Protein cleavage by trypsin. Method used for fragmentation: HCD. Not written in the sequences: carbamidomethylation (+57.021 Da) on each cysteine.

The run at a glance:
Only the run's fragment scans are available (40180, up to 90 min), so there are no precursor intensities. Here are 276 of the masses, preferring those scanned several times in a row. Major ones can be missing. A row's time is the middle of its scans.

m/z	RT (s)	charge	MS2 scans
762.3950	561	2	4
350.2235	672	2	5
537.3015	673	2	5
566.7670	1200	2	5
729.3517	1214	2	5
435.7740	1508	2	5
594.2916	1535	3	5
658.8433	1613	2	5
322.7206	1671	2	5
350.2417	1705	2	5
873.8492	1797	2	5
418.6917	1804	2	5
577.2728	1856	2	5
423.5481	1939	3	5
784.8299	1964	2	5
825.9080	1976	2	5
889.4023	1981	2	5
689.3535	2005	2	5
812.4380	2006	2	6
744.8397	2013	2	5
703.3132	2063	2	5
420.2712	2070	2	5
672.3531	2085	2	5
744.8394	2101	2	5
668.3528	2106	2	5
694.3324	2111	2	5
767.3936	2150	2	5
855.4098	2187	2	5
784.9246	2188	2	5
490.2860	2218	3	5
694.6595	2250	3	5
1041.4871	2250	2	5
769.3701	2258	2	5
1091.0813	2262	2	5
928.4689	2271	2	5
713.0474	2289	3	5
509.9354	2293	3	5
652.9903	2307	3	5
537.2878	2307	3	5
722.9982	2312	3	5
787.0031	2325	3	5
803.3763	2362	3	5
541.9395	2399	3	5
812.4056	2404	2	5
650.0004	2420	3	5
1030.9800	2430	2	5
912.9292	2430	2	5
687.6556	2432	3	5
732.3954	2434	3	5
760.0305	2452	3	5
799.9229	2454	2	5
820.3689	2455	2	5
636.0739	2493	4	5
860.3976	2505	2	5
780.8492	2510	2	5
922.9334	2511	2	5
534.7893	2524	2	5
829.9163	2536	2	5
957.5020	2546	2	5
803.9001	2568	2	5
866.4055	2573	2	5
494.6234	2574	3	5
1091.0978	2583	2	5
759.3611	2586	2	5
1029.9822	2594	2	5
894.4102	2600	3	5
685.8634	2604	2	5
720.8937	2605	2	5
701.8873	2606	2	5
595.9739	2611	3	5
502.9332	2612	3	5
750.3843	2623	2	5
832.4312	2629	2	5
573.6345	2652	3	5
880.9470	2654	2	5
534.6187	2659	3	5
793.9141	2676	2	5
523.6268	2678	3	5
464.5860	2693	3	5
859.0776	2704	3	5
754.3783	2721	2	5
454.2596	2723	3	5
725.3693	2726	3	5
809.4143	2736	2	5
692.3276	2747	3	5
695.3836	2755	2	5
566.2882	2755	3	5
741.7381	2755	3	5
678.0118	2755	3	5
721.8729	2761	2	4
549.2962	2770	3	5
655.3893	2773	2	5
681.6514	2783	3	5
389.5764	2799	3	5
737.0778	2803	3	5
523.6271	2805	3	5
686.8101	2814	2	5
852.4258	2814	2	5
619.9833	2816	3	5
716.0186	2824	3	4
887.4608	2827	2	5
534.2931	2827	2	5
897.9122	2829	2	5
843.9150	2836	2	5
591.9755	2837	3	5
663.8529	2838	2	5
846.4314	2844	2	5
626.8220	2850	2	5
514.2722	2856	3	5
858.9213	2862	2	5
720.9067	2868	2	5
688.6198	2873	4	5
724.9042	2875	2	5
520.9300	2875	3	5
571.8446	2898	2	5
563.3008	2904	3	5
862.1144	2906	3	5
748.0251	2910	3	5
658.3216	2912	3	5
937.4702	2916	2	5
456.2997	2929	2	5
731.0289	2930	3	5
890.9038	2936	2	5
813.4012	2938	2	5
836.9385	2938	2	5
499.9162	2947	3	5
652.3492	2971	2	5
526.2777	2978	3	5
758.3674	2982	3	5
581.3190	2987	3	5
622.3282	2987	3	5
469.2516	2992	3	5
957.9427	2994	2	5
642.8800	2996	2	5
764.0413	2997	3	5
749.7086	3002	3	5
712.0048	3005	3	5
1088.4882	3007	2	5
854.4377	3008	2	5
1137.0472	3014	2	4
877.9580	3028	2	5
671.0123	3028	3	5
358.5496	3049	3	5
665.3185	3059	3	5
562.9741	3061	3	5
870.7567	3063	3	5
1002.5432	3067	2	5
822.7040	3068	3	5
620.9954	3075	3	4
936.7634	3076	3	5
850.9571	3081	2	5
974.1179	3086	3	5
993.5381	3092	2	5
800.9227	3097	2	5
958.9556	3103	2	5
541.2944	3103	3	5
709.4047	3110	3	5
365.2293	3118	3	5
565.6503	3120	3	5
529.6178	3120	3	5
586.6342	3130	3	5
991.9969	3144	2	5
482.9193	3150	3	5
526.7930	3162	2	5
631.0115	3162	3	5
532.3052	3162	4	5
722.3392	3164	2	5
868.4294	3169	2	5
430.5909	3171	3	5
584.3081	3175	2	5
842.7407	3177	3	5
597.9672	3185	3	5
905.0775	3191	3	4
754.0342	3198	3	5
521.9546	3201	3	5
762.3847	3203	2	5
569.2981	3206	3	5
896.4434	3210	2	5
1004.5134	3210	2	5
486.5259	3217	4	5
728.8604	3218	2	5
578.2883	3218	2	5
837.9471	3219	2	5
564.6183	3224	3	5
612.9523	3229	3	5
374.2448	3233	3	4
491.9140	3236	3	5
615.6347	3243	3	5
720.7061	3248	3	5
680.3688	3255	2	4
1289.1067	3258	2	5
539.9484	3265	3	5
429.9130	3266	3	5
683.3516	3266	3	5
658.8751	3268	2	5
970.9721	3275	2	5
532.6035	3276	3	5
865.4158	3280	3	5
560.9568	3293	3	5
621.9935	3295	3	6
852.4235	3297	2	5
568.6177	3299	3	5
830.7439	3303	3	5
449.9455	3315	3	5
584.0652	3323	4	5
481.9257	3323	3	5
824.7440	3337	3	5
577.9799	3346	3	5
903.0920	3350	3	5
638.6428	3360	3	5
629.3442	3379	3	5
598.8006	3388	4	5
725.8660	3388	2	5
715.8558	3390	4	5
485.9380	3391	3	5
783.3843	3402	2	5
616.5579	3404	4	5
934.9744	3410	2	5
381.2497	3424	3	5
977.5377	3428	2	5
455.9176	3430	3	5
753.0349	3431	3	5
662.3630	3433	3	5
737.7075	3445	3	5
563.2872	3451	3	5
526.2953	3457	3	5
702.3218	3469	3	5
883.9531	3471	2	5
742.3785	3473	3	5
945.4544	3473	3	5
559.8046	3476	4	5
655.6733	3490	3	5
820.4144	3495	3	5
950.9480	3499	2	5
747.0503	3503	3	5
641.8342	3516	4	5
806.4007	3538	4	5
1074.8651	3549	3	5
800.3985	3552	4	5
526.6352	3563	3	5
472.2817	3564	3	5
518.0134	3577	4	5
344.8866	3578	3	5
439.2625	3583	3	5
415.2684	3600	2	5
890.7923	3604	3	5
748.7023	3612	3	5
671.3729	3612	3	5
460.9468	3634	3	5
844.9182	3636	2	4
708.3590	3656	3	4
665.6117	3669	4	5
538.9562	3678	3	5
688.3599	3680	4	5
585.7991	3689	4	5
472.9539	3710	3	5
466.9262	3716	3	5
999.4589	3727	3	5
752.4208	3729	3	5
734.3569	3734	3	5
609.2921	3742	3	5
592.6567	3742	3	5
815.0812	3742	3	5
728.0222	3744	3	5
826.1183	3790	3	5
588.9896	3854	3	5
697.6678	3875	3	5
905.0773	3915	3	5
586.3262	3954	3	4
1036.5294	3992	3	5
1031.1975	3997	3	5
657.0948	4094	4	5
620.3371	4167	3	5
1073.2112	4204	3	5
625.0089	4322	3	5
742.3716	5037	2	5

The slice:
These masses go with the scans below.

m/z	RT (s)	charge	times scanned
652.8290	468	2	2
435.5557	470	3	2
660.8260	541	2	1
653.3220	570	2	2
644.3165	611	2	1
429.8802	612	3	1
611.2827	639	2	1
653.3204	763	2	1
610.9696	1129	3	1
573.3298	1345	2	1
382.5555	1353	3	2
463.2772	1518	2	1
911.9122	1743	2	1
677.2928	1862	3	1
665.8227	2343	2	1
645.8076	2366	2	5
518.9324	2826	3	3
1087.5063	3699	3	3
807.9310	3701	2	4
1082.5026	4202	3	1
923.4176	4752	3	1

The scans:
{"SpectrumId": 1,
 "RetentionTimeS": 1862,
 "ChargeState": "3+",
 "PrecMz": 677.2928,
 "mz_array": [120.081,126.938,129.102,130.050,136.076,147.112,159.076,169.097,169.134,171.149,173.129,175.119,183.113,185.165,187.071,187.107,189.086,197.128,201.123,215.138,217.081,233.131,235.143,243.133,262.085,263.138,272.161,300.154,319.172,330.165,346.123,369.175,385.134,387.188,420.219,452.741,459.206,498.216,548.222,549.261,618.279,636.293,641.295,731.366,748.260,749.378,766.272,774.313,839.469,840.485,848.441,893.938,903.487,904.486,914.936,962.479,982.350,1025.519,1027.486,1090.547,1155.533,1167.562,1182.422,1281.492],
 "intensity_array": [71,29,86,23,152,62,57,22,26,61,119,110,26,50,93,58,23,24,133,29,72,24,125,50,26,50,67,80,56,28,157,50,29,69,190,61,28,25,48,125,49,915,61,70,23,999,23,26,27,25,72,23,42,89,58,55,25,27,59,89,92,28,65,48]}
Best match: ADLSEEEM(ox)M(ox)NVISETSGR (very strong, 99%)
What each peak is:
m/z 749.378: y7
m/z 636.293: y6
m/z 420.219: y4
m/z 346.123: internal SEE
m/z 201.123: internal LS
m/z 549.261: y5
m/z 173.129: internal LS-28
m/z 175.119: y1
m/z 187.071: b2
m/z 300.154: b3
m/z 217.081: internal SE
m/z 848.441: y8
m/z 731.366: y7-18
m/z 387.188: b4
m/z 272.161: a3
m/z 1182.422: b10
m/z 159.076: a2
m/z 319.172: y3
m/z 962.479: y9
m/z 369.175: b4-18
m/z 618.279: y6-18
m/z 1281.492: b11
m/z 330.165: internal LSE
m/z 459.206: internal LSEE
m/z 183.113: internal LS-18
m/z 262.085: internal M(ox)N
m/z 774.313: b7
m/z 498.216: b5-18
m/z 189.086: internal TS

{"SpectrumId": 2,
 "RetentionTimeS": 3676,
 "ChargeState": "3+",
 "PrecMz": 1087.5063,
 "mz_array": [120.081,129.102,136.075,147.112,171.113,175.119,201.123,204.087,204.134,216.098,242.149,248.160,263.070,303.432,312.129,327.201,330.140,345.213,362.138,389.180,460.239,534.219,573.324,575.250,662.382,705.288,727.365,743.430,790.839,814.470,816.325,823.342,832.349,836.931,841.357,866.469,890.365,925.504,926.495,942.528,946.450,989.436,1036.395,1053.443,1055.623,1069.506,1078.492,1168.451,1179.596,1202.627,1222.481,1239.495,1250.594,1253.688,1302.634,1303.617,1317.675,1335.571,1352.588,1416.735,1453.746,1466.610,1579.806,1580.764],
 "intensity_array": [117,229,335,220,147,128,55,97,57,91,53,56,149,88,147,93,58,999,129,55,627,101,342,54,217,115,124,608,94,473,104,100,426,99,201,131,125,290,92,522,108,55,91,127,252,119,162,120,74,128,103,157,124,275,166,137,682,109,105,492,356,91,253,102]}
Best match: VASM(ox)EGNQGYDALNNTYVDM(ox)IQAGIIDPTK (very strong, 99%)
What each peak is:
m/z 345.213: y3
m/z 1317.675: y12
m/z 460.239: y4
m/z 743.430: y7
m/z 942.528: y9
m/z 1416.735: y13
m/z 814.470: y8
m/z 573.324: y5
m/z 136.075: immonium Y
m/z 925.504: y9-17
m/z 1579.806: y14
m/z 1055.623: y10
m/z 129.102: y1-18
m/z 147.112: y1
m/z 1239.495: b12
m/z 263.070: internal DM(ox)
m/z 171.113: b2
m/z 312.129: internal NNT-18
m/z 362.138: internal VDM(ox)
m/z 1202.627: y11
m/z 1053.443: b10
m/z 890.365: b9
m/z 1168.451: b11
m/z 705.288: b7
m/z 1335.571: b13-17
m/z 946.450: y17-17(2+)
m/z 1352.588: b13
m/z 816.325: b8-17
m/z 1222.481: b12-17
m/z 534.219: b5
m/z 327.201: y3-18
m/z 1466.610: b14
m/z 1036.395: b10-17
m/z 216.098: internal NT
m/z 330.140: internal NNT
m/z 248.160: y2
m/z 989.436: b10-64
m/z 242.149: internal IQ

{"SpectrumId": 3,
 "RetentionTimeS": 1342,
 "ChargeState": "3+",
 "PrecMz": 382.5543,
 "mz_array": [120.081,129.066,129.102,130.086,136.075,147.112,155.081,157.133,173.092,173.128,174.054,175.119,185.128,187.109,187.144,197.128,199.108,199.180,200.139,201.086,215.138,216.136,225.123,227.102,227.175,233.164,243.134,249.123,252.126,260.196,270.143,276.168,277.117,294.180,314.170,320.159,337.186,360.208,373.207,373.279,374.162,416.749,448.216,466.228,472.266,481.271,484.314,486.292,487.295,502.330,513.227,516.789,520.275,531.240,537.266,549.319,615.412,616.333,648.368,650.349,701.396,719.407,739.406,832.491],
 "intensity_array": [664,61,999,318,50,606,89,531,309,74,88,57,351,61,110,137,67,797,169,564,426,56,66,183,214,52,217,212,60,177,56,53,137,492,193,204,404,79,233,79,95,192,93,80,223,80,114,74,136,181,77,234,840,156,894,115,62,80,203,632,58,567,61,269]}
Best match: LAEIAKPEFK (strong, 90%)
What each peak is:
m/z 129.102: y1-18
m/z 520.275: y4
m/z 120.081: immonium F
m/z 147.112: y1
m/z 719.407: y6
m/z 157.133: a2
m/z 294.180: y2
m/z 185.128: b2
m/z 130.086: y1-17
m/z 832.491: y7
m/z 516.789: y9(2+)
m/z 472.266: y8-18(2+)
m/z 648.368: y5
m/z 314.170: b3
m/z 416.749: y7(2+)
m/z 481.271: y8(2+)
m/z 360.208: y6(2+)
m/z 252.126: y4-17(2+)
m/z 701.396: y6-18
m/z 276.168: y2-18

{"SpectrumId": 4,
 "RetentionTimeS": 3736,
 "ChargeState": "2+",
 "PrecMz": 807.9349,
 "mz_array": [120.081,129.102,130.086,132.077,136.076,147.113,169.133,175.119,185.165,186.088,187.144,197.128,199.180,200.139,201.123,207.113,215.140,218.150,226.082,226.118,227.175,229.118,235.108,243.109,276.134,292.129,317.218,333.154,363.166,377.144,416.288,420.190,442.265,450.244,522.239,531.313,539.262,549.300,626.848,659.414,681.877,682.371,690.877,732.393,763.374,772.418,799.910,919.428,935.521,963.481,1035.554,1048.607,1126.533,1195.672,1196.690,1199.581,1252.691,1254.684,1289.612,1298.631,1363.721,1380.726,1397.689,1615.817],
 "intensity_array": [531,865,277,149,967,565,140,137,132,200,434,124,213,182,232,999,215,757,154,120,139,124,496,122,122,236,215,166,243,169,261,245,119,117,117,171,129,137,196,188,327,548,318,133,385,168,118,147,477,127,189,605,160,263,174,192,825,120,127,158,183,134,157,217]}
Best match: AYQGFLEFKDVVAK (strong, 90%)
What each peak is:
m/z 207.113: a2
m/z 136.076: immonium Y
m/z 129.102: y1-18
m/z 1252.691: y11
m/z 218.150: y2
m/z 1048.607: y9
m/z 147.113: y1
m/z 682.371: y12-17(2+)
m/z 120.081: immonium F
m/z 235.108: b2
m/z 935.521: y8
m/z 681.877: y12-18(2+)
m/z 690.877: y12(2+)
m/z 130.086: y1-17
m/z 1195.672: y10
m/z 416.288: y4
m/z 420.190: b4
m/z 363.166: b3
m/z 292.129: internal YQ
m/z 201.123: y2-17
m/z 317.218: y3
m/z 186.088: internal QG
m/z 626.848: y11(2+)
m/z 1199.581: b10
m/z 659.414: y6
m/z 1363.721: y12-17
m/z 200.139: y2-18
m/z 531.313: y5
m/z 772.418: y13(2+)
m/z 333.154: internal QGF
m/z 1298.631: b11
m/z 1397.689: b12
m/z 1380.726: y12
m/z 442.265: internal KDVV

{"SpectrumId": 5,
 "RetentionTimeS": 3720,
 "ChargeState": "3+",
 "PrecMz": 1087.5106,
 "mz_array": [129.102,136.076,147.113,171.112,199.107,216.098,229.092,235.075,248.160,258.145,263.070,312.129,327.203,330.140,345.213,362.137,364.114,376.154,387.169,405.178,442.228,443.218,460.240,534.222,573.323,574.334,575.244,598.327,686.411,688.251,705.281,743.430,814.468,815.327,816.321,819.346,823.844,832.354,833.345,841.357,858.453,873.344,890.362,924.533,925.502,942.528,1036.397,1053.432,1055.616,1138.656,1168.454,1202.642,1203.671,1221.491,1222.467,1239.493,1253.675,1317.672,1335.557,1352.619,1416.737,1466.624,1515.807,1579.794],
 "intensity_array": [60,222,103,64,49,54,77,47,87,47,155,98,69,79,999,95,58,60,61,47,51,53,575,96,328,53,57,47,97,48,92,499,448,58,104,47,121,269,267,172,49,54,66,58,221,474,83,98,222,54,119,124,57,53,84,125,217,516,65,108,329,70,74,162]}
Same precursor as scan 2. The peaks in common include that scan's y7, y8, y9, y10, y11, y12, y13 and y14.
Best match: VASM(ox)EGNQGYDALNNTYVDM(ox)IQAGIIDPTK (very strong, 99%)
What each peak is:
m/z 345.213: y3
m/z 460.240: y4
m/z 1317.672: y12
m/z 743.430: y7
m/z 942.528: y9
m/z 814.468: y8
m/z 1416.737: y13
m/z 573.323: y5
m/z 833.345: b8
m/z 1055.616: y10
m/z 136.076: immonium Y
m/z 925.502: y9-17
m/z 1253.675: y12-64
m/z 1579.794: y14
m/z 263.070: internal DM(ox)
m/z 1239.493: b12
m/z 1202.642: y11
m/z 1168.454: b11
m/z 816.321: b8-17
m/z 147.113: y1
m/z 312.129: internal NNT-18
m/z 1053.432: b10
m/z 686.411: y6
m/z 534.222: b5
m/z 362.137: internal VDM(ox)
m/z 705.281: b7
m/z 248.160: y2
m/z 1222.467: b12-17
m/z 1036.397: b10-17
m/z 330.140: internal NNT
m/z 229.092: internal NN
m/z 1515.807: y14-64
m/z 1466.624: b14
m/z 327.203: y3-18
m/z 890.362: b9
m/z 1335.557: b13-17
m/z 171.112: b2
m/z 387.169: b4-18
m/z 129.102: y1-18
m/z 376.154: internal DM(ox)I
m/z 364.114: internal SM(ox)E
m/z 815.327: b8-18
m/z 216.098: internal NT
m/z 873.344: b9-17
m/z 1221.491: b12-18
m/z 443.218: y4-17
m/z 442.228: y4-18
m/z 199.107: internal PT
m/z 688.251: b7-17
m/z 235.075: internal SM(ox)
m/z 405.178: b4
m/z 258.145: b3

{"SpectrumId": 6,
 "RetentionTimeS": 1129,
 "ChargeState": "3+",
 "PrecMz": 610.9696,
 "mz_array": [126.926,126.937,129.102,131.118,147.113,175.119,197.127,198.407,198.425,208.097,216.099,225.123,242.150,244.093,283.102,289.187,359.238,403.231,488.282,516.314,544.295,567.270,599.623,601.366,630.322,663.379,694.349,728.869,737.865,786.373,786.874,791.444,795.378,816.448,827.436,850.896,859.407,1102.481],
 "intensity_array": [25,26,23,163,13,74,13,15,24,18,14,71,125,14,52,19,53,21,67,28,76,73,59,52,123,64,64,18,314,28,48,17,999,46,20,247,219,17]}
Best match: LQDSQGDRDSQIEALR (very strong, 99%)
What each peak is:
m/z 795.378: y14(2+)
m/z 737.865: y13(2+)
m/z 850.896: y15-17(2+)
m/z 859.407: y15(2+)
m/z 242.150: b2
m/z 630.322: y11(2+)
m/z 544.295: y9(2+)
m/z 175.119: y1
m/z 225.123: b2-17
m/z 488.282: y4
m/z 694.349: y12(2+)
m/z 359.238: y3
m/z 601.366: y5
m/z 786.874: y14-18(2+) isotope
m/z 786.373: y14-18(2+)
m/z 1102.481: b10
m/z 216.099: internal SQ
m/z 244.093: internal QD

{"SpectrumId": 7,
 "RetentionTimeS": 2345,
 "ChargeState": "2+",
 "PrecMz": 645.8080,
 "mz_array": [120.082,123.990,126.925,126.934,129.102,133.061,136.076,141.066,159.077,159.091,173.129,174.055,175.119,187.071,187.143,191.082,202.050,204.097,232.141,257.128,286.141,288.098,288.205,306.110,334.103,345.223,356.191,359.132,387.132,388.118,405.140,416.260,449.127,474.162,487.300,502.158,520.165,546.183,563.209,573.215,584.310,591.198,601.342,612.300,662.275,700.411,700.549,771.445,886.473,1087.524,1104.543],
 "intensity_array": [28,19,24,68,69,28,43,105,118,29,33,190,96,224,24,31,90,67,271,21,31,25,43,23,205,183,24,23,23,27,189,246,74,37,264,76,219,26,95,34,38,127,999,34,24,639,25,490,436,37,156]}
Best match: no confident match

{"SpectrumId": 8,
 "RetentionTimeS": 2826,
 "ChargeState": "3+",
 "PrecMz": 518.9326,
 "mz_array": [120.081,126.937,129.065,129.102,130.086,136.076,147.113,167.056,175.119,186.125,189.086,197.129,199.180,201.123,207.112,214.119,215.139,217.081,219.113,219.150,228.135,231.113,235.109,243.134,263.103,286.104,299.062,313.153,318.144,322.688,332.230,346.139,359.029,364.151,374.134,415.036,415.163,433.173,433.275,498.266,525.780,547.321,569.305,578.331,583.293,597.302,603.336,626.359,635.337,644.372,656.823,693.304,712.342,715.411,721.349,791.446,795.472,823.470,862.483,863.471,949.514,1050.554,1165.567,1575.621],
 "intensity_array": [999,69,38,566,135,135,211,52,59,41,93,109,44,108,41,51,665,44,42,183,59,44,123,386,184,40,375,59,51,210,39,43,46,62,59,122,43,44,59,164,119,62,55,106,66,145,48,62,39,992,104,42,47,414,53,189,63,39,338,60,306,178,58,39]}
Best match: LEFDTSFAPNTGKK (very strong, 99%)
What each peak is:
m/z 120.081: immonium F
m/z 644.372: y6
m/z 215.139: a2
m/z 129.102: y1-18
m/z 715.411: y7
m/z 243.134: b2
m/z 862.483: y8
m/z 949.514: y9
m/z 147.113: y1
m/z 322.688: y6(2+)
m/z 263.103: internal FD
m/z 1050.554: y10
m/z 498.266: internal PNTGK
m/z 130.086: y1-17
m/z 235.109: internal SF
m/z 525.780: y10(2+)
m/z 656.823: y12(2+)
m/z 189.086: internal TS
m/z 583.293: y11(2+)
m/z 547.321: y5
m/z 626.359: y6-18
m/z 364.151: internal FDT
m/z 433.275: y4
m/z 1165.567: y11
m/z 721.349: y13(2+)
m/z 712.342: y13-18(2+)
m/z 217.081: internal DT
m/z 346.139: internal FDT-18
m/z 219.113: internal FA
m/z 693.304: b6
m/z 186.125: internal GK
m/z 207.112: internal SF-28
m/z 332.230: y3

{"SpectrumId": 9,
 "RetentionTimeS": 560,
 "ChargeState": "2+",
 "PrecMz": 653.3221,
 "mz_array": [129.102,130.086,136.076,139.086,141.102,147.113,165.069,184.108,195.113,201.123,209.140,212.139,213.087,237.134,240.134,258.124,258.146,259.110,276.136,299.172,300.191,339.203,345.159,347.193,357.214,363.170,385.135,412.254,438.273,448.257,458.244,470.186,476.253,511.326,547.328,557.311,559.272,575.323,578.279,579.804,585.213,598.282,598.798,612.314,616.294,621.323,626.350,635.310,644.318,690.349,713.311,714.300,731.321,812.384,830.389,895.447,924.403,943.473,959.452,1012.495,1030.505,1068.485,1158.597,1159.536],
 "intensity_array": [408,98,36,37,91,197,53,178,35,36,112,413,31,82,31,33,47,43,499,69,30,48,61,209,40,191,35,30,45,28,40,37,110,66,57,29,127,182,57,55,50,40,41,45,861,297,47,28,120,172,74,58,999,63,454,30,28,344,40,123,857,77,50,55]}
Best match: M(ox)KSLVN(deam)GPDAEK (very strong, 99%)
What each peak is:
m/z 731.321: y7
m/z 616.294: y6
m/z 276.136: b2
m/z 830.389: y8
m/z 212.139: b2-64
m/z 129.102: y1-18
m/z 943.473: y9
m/z 621.323: parent-64(2+)
m/z 347.193: y3
m/z 147.113: y1
m/z 363.170: b3
m/z 575.323: b5
m/z 690.349: b6
m/z 559.272: y5
m/z 644.318: parent-18(2+)
m/z 476.253: b4
m/z 130.086: y1-17
m/z 713.311: y7-18
m/z 299.172: b3-64
m/z 511.326: b5-64
m/z 812.384: y8-18
m/z 345.159: b3-18
m/z 714.300: y7-17
m/z 547.328: a5
m/z 579.804: y11(2+)
m/z 1159.536: b11
m/z 1158.597: y11
m/z 626.350: b6-64
m/z 258.146: y2-18
m/z 259.110: b2-17
m/z 959.452: b9
m/z 458.244: b4-18
m/z 598.282: y6-18
m/z 201.123: internal SL
m/z 385.135: internal N(deam)GPD
m/z 258.124: b2-18
m/z 213.087: internal PD
m/z 300.191: internal SLV
m/z 412.254: b4-64
m/z 895.447: b9-64
m/z 557.311: b5-18
m/z 448.257: a4

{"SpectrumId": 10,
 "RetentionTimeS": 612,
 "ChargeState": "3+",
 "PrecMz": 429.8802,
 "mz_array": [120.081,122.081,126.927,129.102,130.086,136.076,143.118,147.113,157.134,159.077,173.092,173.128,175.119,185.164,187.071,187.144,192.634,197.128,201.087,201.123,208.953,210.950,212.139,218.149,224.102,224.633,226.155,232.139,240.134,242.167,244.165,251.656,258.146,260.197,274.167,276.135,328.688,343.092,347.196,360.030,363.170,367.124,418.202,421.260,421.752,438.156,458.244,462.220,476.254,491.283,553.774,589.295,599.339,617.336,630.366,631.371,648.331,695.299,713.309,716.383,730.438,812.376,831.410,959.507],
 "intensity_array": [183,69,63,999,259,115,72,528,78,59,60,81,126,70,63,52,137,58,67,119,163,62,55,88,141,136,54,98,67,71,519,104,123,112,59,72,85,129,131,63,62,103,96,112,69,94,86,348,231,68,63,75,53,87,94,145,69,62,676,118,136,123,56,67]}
Compared with scan 9, the neutral mass is about 18.01 Da lighter. The peaks in common include that scan's b2, b3, b4, y1 and y3. Moved by the same mass: that scan's y7 to 713.309, y8 to 812.376.
Best match: M(ox)KSLVN(-nh3)GPDAEK (moderate, 70%)
What each peak is:
m/z 129.102: y1-18
m/z 713.309: y7
m/z 147.113: y1
m/z 462.220: y4
m/z 130.086: y1-17
m/z 476.254: b4
m/z 347.196: y3
m/z 812.376: y8
m/z 258.146: y2-18
m/z 367.124: internal N(-nh3)GPD
m/z 458.244: b4-18
m/z 276.135: b2
m/z 363.170: b3
m/z 695.299: y7-18
m/z 212.139: b2-64

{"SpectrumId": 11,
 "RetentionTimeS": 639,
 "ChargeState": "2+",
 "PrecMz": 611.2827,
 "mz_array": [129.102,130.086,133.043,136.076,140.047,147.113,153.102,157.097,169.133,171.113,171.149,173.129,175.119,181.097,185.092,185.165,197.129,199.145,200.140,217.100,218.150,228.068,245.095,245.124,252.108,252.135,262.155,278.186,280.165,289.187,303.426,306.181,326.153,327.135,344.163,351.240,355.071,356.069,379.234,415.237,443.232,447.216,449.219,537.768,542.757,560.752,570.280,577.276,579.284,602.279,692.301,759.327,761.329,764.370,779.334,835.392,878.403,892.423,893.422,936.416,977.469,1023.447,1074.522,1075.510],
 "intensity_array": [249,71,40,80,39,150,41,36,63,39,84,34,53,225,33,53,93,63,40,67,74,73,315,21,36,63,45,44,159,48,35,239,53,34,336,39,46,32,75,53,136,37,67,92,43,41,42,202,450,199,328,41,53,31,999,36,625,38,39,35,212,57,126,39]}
Best match: M(ox)PVVSN(deam)GACAAK (very strong, 99%)
What each peak is:
m/z 779.334: y8
m/z 878.403: y9
m/z 579.284: parent-64(2+)
m/z 344.163: b3
m/z 692.301: y7
m/z 245.095: b2
m/z 129.102: y1-18
m/z 181.097: b2-64
m/z 977.469: y10
m/z 577.276: y6
m/z 602.279: parent-18(2+)
m/z 280.165: b3-64
m/z 147.113: y1
m/z 443.232: b4
m/z 1074.522: y11
m/z 197.129: internal PV
m/z 537.768: y11(2+)
m/z 171.149: internal VV-28
m/z 379.234: b4-64
m/z 218.150: y2
m/z 130.086: y1-17
m/z 217.100: a2
m/z 449.219: y4
m/z 169.133: internal PV-28
m/z 199.145: internal VV
m/z 761.329: y8-18
m/z 415.237: a4
m/z 326.153: b3-18
m/z 289.187: y3
m/z 200.140: y2-18
m/z 133.043: immonium C(cam)

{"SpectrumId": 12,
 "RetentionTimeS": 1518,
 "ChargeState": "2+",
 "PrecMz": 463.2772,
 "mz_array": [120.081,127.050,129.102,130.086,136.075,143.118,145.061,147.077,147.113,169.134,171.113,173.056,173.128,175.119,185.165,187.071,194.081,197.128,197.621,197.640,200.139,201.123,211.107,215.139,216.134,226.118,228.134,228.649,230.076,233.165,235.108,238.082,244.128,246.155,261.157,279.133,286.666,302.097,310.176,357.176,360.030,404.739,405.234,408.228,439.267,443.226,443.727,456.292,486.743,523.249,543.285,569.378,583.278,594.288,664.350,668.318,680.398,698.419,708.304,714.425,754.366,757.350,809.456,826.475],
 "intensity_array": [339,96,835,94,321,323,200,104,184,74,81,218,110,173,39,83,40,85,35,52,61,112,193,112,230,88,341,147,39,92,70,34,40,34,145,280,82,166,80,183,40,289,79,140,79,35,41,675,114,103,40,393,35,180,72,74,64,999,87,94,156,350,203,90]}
Best match: VQEIPLAR (weak, 50%) / VQELPLAR (weak, 50%)
These differ only by I and L, which have the same mass.
What each peak is (first sequence):
m/z 698.419: y6
m/z 456.292: y4
m/z 569.378: y5
m/z 228.134: b2
m/z 404.739: y7-18(2+)
m/z 809.456: y7-17
m/z 211.107: b2-17
m/z 357.176: b3
m/z 175.119: y1
m/z 228.649: y4(2+)
m/z 826.475: y7
m/z 439.267: y4-17
m/z 680.398: b6
m/z 200.139: a2
m/z 246.155: y2

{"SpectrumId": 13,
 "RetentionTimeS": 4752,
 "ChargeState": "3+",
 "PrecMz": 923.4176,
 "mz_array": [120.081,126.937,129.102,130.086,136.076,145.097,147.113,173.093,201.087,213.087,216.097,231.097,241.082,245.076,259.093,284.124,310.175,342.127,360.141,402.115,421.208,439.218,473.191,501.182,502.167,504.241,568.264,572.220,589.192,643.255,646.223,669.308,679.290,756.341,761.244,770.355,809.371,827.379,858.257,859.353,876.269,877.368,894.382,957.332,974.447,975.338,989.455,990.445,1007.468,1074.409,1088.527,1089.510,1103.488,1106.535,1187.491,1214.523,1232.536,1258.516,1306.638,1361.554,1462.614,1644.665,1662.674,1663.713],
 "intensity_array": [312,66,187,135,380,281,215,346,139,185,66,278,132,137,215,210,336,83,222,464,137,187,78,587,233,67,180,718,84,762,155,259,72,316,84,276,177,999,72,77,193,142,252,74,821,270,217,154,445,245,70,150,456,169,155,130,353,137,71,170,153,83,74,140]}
Best match: TAYDDLTNLVAETEEEFGTTEEYK (very strong, 99%)
What each peak is:
m/z 827.379: y7
m/z 974.447: y8
m/z 1103.488: y9
m/z 1007.468: b9
m/z 136.076: immonium Y
m/z 1232.536: y10
m/z 173.093: b2
m/z 310.175: y2
m/z 120.081: immonium F
m/z 145.097: a2
m/z 231.097: internal ET
m/z 770.355: y6
m/z 669.308: y5
m/z 894.382: b8
m/z 360.141: internal ETE
m/z 989.455: b9-18
m/z 147.113: y1
m/z 259.093: internal EE
m/z 439.218: y3
m/z 129.102: y1-18
m/z 213.087: internal ET-18
m/z 568.264: y4
m/z 809.371: y7-18
m/z 1361.554: y11
m/z 1106.535: b10
m/z 990.445: b9-17
m/z 1462.614: y12
m/z 1089.510: b10-17
m/z 877.368: b8-17
m/z 201.087: internal AE
m/z 421.208: y3-18
m/z 130.086: y1-17
m/z 241.082: internal EE-18
m/z 1214.523: y10-18
m/z 1644.665: y14-18
m/z 342.127: internal ETE-18
m/z 1662.674: y14
m/z 679.290: b6
m/z 1088.527: b10-18
m/z 216.097: internal TN

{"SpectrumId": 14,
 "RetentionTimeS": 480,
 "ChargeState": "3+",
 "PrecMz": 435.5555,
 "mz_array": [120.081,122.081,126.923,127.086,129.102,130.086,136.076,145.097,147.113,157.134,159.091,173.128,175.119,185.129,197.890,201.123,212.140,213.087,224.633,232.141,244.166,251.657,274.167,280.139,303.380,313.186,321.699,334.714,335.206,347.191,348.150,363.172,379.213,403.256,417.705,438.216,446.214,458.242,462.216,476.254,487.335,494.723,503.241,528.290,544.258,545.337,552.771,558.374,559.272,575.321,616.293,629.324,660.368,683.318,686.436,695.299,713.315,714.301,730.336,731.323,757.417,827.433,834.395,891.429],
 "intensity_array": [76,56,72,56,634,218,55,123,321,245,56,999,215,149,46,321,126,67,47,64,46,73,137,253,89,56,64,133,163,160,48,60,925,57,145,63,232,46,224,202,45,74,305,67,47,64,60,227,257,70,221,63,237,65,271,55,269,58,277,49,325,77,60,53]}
Against scan 9, the neutral mass is about 0.98 Da lighter. Recurring here: that scan's b3, b4, b5, y1, y3, y5 and y6. Shifted by that mass: that scan's y7 to 730.336.
Best match: M(ox)KSLVNGPDAEK (very strong, 99%)
What each peak is:
m/z 129.102: y1-18
m/z 147.113: y1
m/z 730.336: y7
m/z 713.315: y7-17
m/z 559.272: y5
m/z 280.139: y5(2+)
m/z 462.216: y4
m/z 616.293: y6
m/z 130.086: y1-17
m/z 476.254: b4
m/z 347.191: y3
m/z 212.140: b2-64
m/z 575.321: b5
m/z 363.172: b3
m/z 458.242: b4-18

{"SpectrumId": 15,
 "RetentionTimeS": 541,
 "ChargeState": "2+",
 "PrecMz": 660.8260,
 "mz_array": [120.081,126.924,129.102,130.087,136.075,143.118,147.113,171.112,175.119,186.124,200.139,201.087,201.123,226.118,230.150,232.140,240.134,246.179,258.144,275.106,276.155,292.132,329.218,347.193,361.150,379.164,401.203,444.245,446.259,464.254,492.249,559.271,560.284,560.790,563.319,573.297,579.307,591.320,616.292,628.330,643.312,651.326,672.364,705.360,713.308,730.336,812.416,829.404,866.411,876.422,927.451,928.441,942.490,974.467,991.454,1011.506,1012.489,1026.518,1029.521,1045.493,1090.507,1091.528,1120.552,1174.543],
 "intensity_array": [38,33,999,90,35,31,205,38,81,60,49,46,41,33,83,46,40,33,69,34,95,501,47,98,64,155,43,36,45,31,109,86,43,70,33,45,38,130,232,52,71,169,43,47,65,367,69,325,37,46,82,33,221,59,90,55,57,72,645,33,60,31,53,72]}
Compared with scan 14, the neutral mass is about 15.99 Da heavier. Recurring here: scan 14's y1, y3, y5, y6 and y7. Moved by the same mass: scan 14's b3 to 379.164, b4 to 492.249, b5 to 591.320.
Best match: M(diox)KSLVNGPDAEK (strong, 90%)
What each peak is:
m/z 129.102: y1-18
m/z 1029.521: y10
m/z 292.132: b2
m/z 730.336: y7
m/z 829.404: y8
m/z 616.292: y6
m/z 942.490: y9
m/z 147.113: y1
m/z 379.164: b3
m/z 591.320: b5
m/z 492.249: b4
m/z 347.193: y3
m/z 276.155: y2
m/z 130.087: y1-17
m/z 559.271: y5
m/z 1174.543: b11
m/z 258.144: y2-18
m/z 713.308: y7-17
m/z 361.150: b3-18
m/z 974.467: b9
m/z 1012.489: y10-17
m/z 1011.506: y10-18
m/z 329.218: internal KSL
m/z 705.360: b6
m/z 201.087: internal AE
m/z 201.123: internal SL
m/z 579.307: y11(2+)
m/z 275.106: b2-17
m/z 563.319: a5
m/z 1045.493: b10
m/z 464.254: a4

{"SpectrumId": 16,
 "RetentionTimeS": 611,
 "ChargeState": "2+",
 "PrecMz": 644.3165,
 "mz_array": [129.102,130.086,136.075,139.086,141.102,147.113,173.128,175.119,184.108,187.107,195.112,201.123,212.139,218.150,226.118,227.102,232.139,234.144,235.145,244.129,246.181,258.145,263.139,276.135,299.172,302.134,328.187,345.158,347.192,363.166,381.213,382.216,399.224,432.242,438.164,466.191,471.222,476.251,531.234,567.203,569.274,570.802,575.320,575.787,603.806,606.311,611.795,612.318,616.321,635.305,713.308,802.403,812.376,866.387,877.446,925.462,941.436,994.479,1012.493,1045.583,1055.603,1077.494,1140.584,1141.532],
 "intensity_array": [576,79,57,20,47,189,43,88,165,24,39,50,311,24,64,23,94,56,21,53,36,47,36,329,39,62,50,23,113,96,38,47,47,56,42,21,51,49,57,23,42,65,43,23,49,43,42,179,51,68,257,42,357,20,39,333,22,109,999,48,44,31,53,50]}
Against scan 14, the neutral mass is about 17.03 Da lighter. Shared peaks include that scan's b3, b4, b5, y1 and y3. Moved by the same mass: that scan's y7 to 713.308.
Best match: M(ox)KSLVN(-nh3)GPDAEK (moderate, 70%)
What each peak is:
m/z 129.102: y1-18
m/z 812.376: y8
m/z 925.462: y9
m/z 276.135: b2
m/z 212.139: b2-64
m/z 713.308: y7
m/z 147.113: y1
m/z 612.318: parent-64(2+)
m/z 347.192: y3
m/z 363.166: b3
m/z 130.086: y1-17
m/z 635.305: parent-18(2+)
m/z 570.802: y11(2+)
m/z 1140.584: y11
m/z 471.222: b9(2+)
m/z 201.123: internal SL
m/z 476.251: b4
m/z 258.145: y2-18
m/z 173.128: internal SL-28
m/z 575.320: b5
m/z 299.172: b3-64
m/z 345.158: b3-18
m/z 941.436: b9

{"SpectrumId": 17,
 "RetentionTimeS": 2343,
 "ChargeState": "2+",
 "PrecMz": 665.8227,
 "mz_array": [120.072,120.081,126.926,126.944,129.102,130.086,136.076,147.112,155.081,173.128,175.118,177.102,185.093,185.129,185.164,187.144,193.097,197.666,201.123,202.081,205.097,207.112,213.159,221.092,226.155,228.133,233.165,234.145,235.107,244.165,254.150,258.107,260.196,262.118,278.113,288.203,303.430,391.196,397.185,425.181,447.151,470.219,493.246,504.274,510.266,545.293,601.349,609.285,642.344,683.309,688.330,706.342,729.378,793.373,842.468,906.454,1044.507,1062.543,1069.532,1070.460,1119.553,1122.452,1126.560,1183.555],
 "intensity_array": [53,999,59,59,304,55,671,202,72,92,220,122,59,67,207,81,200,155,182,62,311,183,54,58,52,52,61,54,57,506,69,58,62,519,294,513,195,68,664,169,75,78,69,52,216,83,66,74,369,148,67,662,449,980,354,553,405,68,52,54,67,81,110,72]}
Best match: FGGYLSPSM(ox)DLK (very strong, 99%)
What each peak is:
m/z 120.081: immonium F
m/z 793.373: y7
m/z 136.076: immonium Y
m/z 397.185: y7(2+)
m/z 706.342: y6
m/z 906.454: y8
m/z 262.118: b3
m/z 729.378: y7-64
m/z 642.344: y6-64
m/z 205.097: b2
m/z 129.102: y1-18
m/z 278.113: internal GGY
m/z 147.112: y1
m/z 193.097: internal GY-28
m/z 201.123: internal LS
m/z 425.181: b4
m/z 177.102: a2
m/z 1126.560: y10
m/z 173.128: internal LS-28
m/z 545.293: y5-64
m/z 447.151: internal PSM(ox)D
m/z 609.285: y5
m/z 1183.555: y11
m/z 391.196: internal GGYL
m/z 1062.543: y10-64
m/z 688.330: y6-18
m/z 260.196: y2
m/z 185.093: internal SP
m/z 221.092: internal GY
m/z 130.086: y1-17
m/z 1069.532: y9

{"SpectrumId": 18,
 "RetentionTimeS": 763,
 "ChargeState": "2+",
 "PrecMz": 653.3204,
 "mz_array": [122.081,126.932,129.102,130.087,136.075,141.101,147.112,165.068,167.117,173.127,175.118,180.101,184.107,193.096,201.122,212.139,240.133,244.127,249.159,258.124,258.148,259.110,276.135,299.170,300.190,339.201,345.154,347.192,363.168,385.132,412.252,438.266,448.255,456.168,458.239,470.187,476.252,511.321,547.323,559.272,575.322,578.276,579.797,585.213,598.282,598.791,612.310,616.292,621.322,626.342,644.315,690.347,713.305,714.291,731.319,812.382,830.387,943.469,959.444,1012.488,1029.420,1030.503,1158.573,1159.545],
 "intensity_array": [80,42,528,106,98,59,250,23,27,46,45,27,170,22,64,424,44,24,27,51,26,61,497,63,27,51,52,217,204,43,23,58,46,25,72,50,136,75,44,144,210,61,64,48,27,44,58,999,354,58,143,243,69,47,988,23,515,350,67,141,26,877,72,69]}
The same precursor as scan 9, but 3 min later. Shared peaks include that scan's y1, y3, y5, y6, y7, y8, y9 and y11(2+).
Best match: M(ox)KSLVN(deam)GPDAEK (very strong, 99%)
What each peak is:
m/z 616.292: y6
m/z 731.319: y7
m/z 129.102: y1-18
m/z 830.387: y8
m/z 276.135: b2
m/z 212.139: b2-64
m/z 621.322: parent-64(2+)
m/z 943.469: y9
m/z 147.112: y1
m/z 690.347: b6
m/z 347.192: y3
m/z 575.322: b5
m/z 363.168: b3
m/z 559.272: y5
m/z 644.315: parent-18(2+)
m/z 1012.488: b10-18
m/z 476.252: b4
m/z 130.087: y1-17
m/z 511.321: b5-64
m/z 458.239: b4-18
m/z 713.305: y7-18
m/z 959.444: b9
m/z 201.122: internal SL
m/z 579.797: y11(2+)
m/z 299.170: b3-64
m/z 259.110: b2-17
m/z 345.154: b3-18
m/z 258.124: b2-18
m/z 714.291: y7-17
m/z 448.255: a4
m/z 173.127: internal SL-28
m/z 547.323: a5
m/z 385.132: internal N(deam)GPD
m/z 598.282: y6-18
m/z 300.190: internal SLV
m/z 258.148: y2-18
m/z 812.382: y8-18
m/z 412.252: b4-64

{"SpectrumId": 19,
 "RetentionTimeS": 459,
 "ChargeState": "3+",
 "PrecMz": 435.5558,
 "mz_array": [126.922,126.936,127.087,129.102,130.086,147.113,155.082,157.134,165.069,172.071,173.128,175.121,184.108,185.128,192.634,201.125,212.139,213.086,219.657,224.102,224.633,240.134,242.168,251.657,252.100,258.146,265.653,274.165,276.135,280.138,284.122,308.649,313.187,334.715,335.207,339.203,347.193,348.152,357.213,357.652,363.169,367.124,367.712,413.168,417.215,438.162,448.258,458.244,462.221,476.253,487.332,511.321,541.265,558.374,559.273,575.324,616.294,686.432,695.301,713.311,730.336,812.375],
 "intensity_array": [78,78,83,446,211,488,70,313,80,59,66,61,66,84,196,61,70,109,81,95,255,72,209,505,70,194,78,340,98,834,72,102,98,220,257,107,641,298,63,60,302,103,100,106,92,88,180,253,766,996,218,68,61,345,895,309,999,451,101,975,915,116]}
The same precursor as scan 14 and at about the same time. Recurring here: that scan's b5, y1, y3, y4, y5, y5(2+), y6 and y7.
Best match: M(ox)KSLVNGPDAEK (very strong, 99%)
What each peak is:
m/z 616.294: y6
m/z 476.253: b4
m/z 713.311: y7-17
m/z 730.336: y7
m/z 559.273: y5
m/z 280.138: y5(2+)
m/z 462.221: y4
m/z 347.193: y3
m/z 147.113: y1
m/z 129.102: y1-18
m/z 575.324: b5
m/z 363.169: b3
m/z 458.244: b4-18
m/z 130.086: y1-17
m/z 258.146: y2-18
m/z 448.258: a4
m/z 812.375: y8-17
m/z 213.086: internal PD
m/z 413.168: internal PDAE
m/z 308.649: y6(2+)
m/z 276.135: b2
m/z 127.087: internal GP-28
m/z 284.122: internal PDA
m/z 155.082: internal GP
m/z 212.139: b2-64
m/z 511.321: b5-64
m/z 173.128: internal SL-28
m/z 201.125: internal SL
m/z 541.265: y5-18
m/z 172.071: internal NG

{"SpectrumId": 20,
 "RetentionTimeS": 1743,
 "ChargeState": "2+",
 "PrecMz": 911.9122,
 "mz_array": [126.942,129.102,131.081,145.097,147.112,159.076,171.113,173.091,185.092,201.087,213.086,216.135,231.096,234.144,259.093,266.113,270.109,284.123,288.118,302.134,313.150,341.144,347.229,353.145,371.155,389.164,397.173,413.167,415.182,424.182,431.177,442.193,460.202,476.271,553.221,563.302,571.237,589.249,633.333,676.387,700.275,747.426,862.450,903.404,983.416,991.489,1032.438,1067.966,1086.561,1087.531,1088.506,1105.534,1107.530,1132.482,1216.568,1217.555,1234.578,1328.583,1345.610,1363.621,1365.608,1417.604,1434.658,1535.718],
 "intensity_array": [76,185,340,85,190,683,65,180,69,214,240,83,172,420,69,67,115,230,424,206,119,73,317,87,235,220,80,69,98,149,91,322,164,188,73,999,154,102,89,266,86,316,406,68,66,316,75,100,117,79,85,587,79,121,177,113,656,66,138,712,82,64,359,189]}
Best match: SAETAEENEDAISELSK (very strong, 99%)
What each peak is:
m/z 563.302: y5
m/z 1363.621: y12
m/z 159.076: b2
m/z 1234.578: y11
m/z 1105.534: y10
m/z 288.118: b3
m/z 234.144: y2
m/z 862.450: y8
m/z 1434.658: y13
m/z 131.081: a2
m/z 442.193: b5-18
m/z 347.229: y3
m/z 747.426: y7
m/z 991.489: y9
m/z 676.387: y6
m/z 213.086: internal ET-18
m/z 371.155: b4-18
m/z 284.123: internal AET-18
m/z 389.164: b4
m/z 201.087: internal AE
m/z 302.134: internal AET
m/z 147.112: y1
m/z 1535.718: y14
m/z 476.271: y4
m/z 129.102: y1-18
m/z 173.091: internal TA
m/z 1216.568: y11-18
m/z 231.096: internal ET
m/z 460.202: b5
m/z 571.237: b6-18
m/z 1345.610: y12-18
m/z 270.109: b3-18
m/z 1217.555: y11-17
m/z 589.249: b6
m/z 431.177: internal ETAE
m/z 700.275: b7-18
m/z 1088.506: y10-17
m/z 145.097: internal TA-28
m/z 216.135: y2-18
m/z 1087.531: y10-18
m/z 259.093: internal EE
m/z 903.404: parent-17(2+)

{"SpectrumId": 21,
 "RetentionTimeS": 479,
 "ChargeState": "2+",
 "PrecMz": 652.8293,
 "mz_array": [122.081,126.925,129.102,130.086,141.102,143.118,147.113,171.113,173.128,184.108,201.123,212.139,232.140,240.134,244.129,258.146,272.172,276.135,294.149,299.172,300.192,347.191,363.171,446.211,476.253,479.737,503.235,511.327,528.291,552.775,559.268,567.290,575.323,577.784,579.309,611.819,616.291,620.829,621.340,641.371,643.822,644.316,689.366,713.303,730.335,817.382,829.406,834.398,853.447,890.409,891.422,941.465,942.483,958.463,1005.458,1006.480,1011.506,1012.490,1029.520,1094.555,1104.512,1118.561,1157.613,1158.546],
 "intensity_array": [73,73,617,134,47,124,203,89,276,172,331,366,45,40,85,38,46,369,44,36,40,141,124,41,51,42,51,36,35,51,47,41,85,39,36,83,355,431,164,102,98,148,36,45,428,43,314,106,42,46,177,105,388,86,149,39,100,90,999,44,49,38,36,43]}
The same neutral mass as scan 14, at another charge and at about the same time. Shared peaks include scan 14's b3, b4, b5, y1, y3, y5, y6 and y7.
Best match: M(ox)KSLVNGPDAEK (very strong, 99%)
What each peak is:
m/z 129.102: y1-18
m/z 620.829: parent-64(2+)
m/z 730.335: y7
m/z 942.483: y9
m/z 276.135: b2
m/z 212.139: b2-64
m/z 616.291: y6
m/z 201.123: internal SL
m/z 829.406: y8
m/z 173.128: internal SL-28
m/z 147.113: y1
m/z 644.316: parent-17(2+)
m/z 347.191: y3
m/z 130.086: y1-17
m/z 363.171: b3
m/z 1011.506: b10-18
m/z 643.822: parent-18(2+)
m/z 1012.490: b10-17
m/z 958.463: b9
m/z 575.323: b5
m/z 476.253: b4
m/z 559.268: y5
m/z 713.303: y7-17
m/z 1158.546: b11
m/z 479.737: b9(2+)
m/z 300.192: internal SLV
m/z 258.146: y2-18
m/z 1157.613: y11
m/z 689.366: b6
m/z 579.309: y11(2+)
m/z 299.172: b3-64

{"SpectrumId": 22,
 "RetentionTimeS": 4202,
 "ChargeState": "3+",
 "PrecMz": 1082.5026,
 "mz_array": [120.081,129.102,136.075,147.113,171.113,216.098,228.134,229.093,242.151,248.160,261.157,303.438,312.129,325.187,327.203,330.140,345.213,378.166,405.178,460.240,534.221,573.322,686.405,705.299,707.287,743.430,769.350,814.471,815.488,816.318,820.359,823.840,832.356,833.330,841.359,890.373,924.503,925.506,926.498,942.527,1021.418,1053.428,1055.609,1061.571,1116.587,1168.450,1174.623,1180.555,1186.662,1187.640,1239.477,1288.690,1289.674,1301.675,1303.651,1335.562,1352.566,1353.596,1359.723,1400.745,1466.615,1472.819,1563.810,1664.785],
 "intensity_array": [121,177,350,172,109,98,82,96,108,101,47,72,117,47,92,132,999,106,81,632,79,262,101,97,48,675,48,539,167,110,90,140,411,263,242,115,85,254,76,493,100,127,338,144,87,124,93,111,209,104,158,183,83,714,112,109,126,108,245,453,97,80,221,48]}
Best match: VASM(ox)EGNQGYDALNNTYVDMIQAGIIDPTK with an M+1 precursor (weak, 40%) / VASM(ox)EGNQGYDALNN(deam)TYVDMIQAGIIDPTK (very weak, 35%) / VASM(ox)EGNQGYDALN(deam)NTYVDMIQAGIIDPTK (very weak, 10%)
Deamidation and a 13C precursor both add about 1 Da.
What each peak is (first sequence):
m/z 345.213: y3
m/z 1301.675: y12
m/z 743.430: y7
m/z 460.240: y4
m/z 814.471: y8
m/z 942.527: y9
m/z 1400.745: y13
m/z 136.075: immonium Y
m/z 1055.609: y10
m/z 833.330: b8
m/z 573.322: y5
m/z 925.506: y9-17
m/z 1563.810: y14
m/z 1186.662: y11
m/z 129.102: y1-18
m/z 147.113: y1
m/z 1239.477: b12
m/z 330.140: internal NNT
m/z 1053.428: b10
m/z 1352.566: b13
m/z 1168.450: b11
m/z 312.129: internal NNT-18
m/z 890.373: b9
m/z 816.318: b8-17
m/z 1335.562: b13-17
m/z 171.113: b2
m/z 242.151: internal IQ
m/z 378.166: internal YVD
m/z 686.405: y6
m/z 248.160: y2
m/z 216.098: internal NT
m/z 1466.615: b14
m/z 705.299: b7
m/z 229.093: internal NN
m/z 327.203: y3-18
m/z 924.503: y9-18
m/z 228.134: internal LN
m/z 405.178: b4
m/z 534.221: b5
m/z 769.350: b8-64

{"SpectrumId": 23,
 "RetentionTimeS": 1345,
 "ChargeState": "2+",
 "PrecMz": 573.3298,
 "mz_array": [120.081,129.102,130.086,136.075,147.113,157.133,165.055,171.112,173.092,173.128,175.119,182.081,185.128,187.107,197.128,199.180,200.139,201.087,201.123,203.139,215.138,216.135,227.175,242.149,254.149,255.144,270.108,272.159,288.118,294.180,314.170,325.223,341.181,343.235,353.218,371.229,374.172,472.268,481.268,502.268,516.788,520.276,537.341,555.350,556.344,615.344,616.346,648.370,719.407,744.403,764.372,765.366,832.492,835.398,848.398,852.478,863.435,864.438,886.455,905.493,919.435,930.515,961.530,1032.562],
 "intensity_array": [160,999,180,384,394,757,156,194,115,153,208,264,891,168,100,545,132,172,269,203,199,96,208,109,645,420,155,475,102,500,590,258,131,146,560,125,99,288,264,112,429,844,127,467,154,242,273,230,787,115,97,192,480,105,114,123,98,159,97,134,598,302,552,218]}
The same neutral mass as scan 3, at another charge and at about the same time. The peaks in common include scan 3's y1, y2, y4, y5, y6, y7, y8(2+) and y9(2+).
Best match: LAEIAKPEFK (very strong, 99%)
What each peak is:
m/z 129.102: y1-18
m/z 185.128: b2
m/z 520.276: y4
m/z 719.407: y6
m/z 157.133: a2
m/z 314.170: b3
m/z 353.218: b7-18(2+)
m/z 961.530: y8
m/z 294.180: y2
m/z 832.492: y7
m/z 516.788: y9(2+)
m/z 147.113: y1
m/z 472.268: y8-18(2+)
m/z 481.268: y8(2+)
m/z 648.370: y5
m/z 1032.562: y9
m/z 130.086: y1-17
m/z 201.087: internal AE
m/z 120.081: immonium F
m/z 200.139: internal AK
m/z 852.478: b8
m/z 173.092: internal AE-28
m/z 502.268: y4-18
m/z 374.172: internal PEF

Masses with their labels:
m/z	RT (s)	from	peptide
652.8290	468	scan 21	M(ox)KSLVNGPDAEK
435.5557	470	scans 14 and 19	M(ox)KSLVNGPDAEK
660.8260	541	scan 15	M(diox)KSLVNGPDAEK
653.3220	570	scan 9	M(ox)KSLVN(deam)GPDAEK
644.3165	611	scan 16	M(ox)KSLVN(-nh3)GPDAEK (uncertain)
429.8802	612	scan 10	M(ox)KSLVN(-nh3)GPDAEK (uncertain)
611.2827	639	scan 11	M(ox)PVVSN(deam)GACAAK
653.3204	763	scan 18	M(ox)KSLVN(deam)GPDAEK
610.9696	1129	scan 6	LQDSQGDRDSQIEALR
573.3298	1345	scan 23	LAEIAKPEFK
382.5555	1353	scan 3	LAEIAKPEFK
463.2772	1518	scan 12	VQEIPLAR (I or L uncertain)
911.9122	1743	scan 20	SAETAEENEDAISELSK
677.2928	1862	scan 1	ADLSEEEM(ox)M(ox)NVISETSGR
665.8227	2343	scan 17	FGGYLSPSM(ox)DLK
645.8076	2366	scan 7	unknown
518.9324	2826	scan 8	LEFDTSFAPNTGKK
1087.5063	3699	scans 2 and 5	VASM(ox)EGNQGYDALNNTYVDM(ox)IQAGIIDPTK
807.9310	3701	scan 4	AYQGFLEFKDVVAK
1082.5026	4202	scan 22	VASM(ox)EGNQGYDALNNTYVDMIQAGIIDPTK with an M+1 precursor (uncertain)
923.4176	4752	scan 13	TAYDDLTNLVAETEEEFGTTEEYK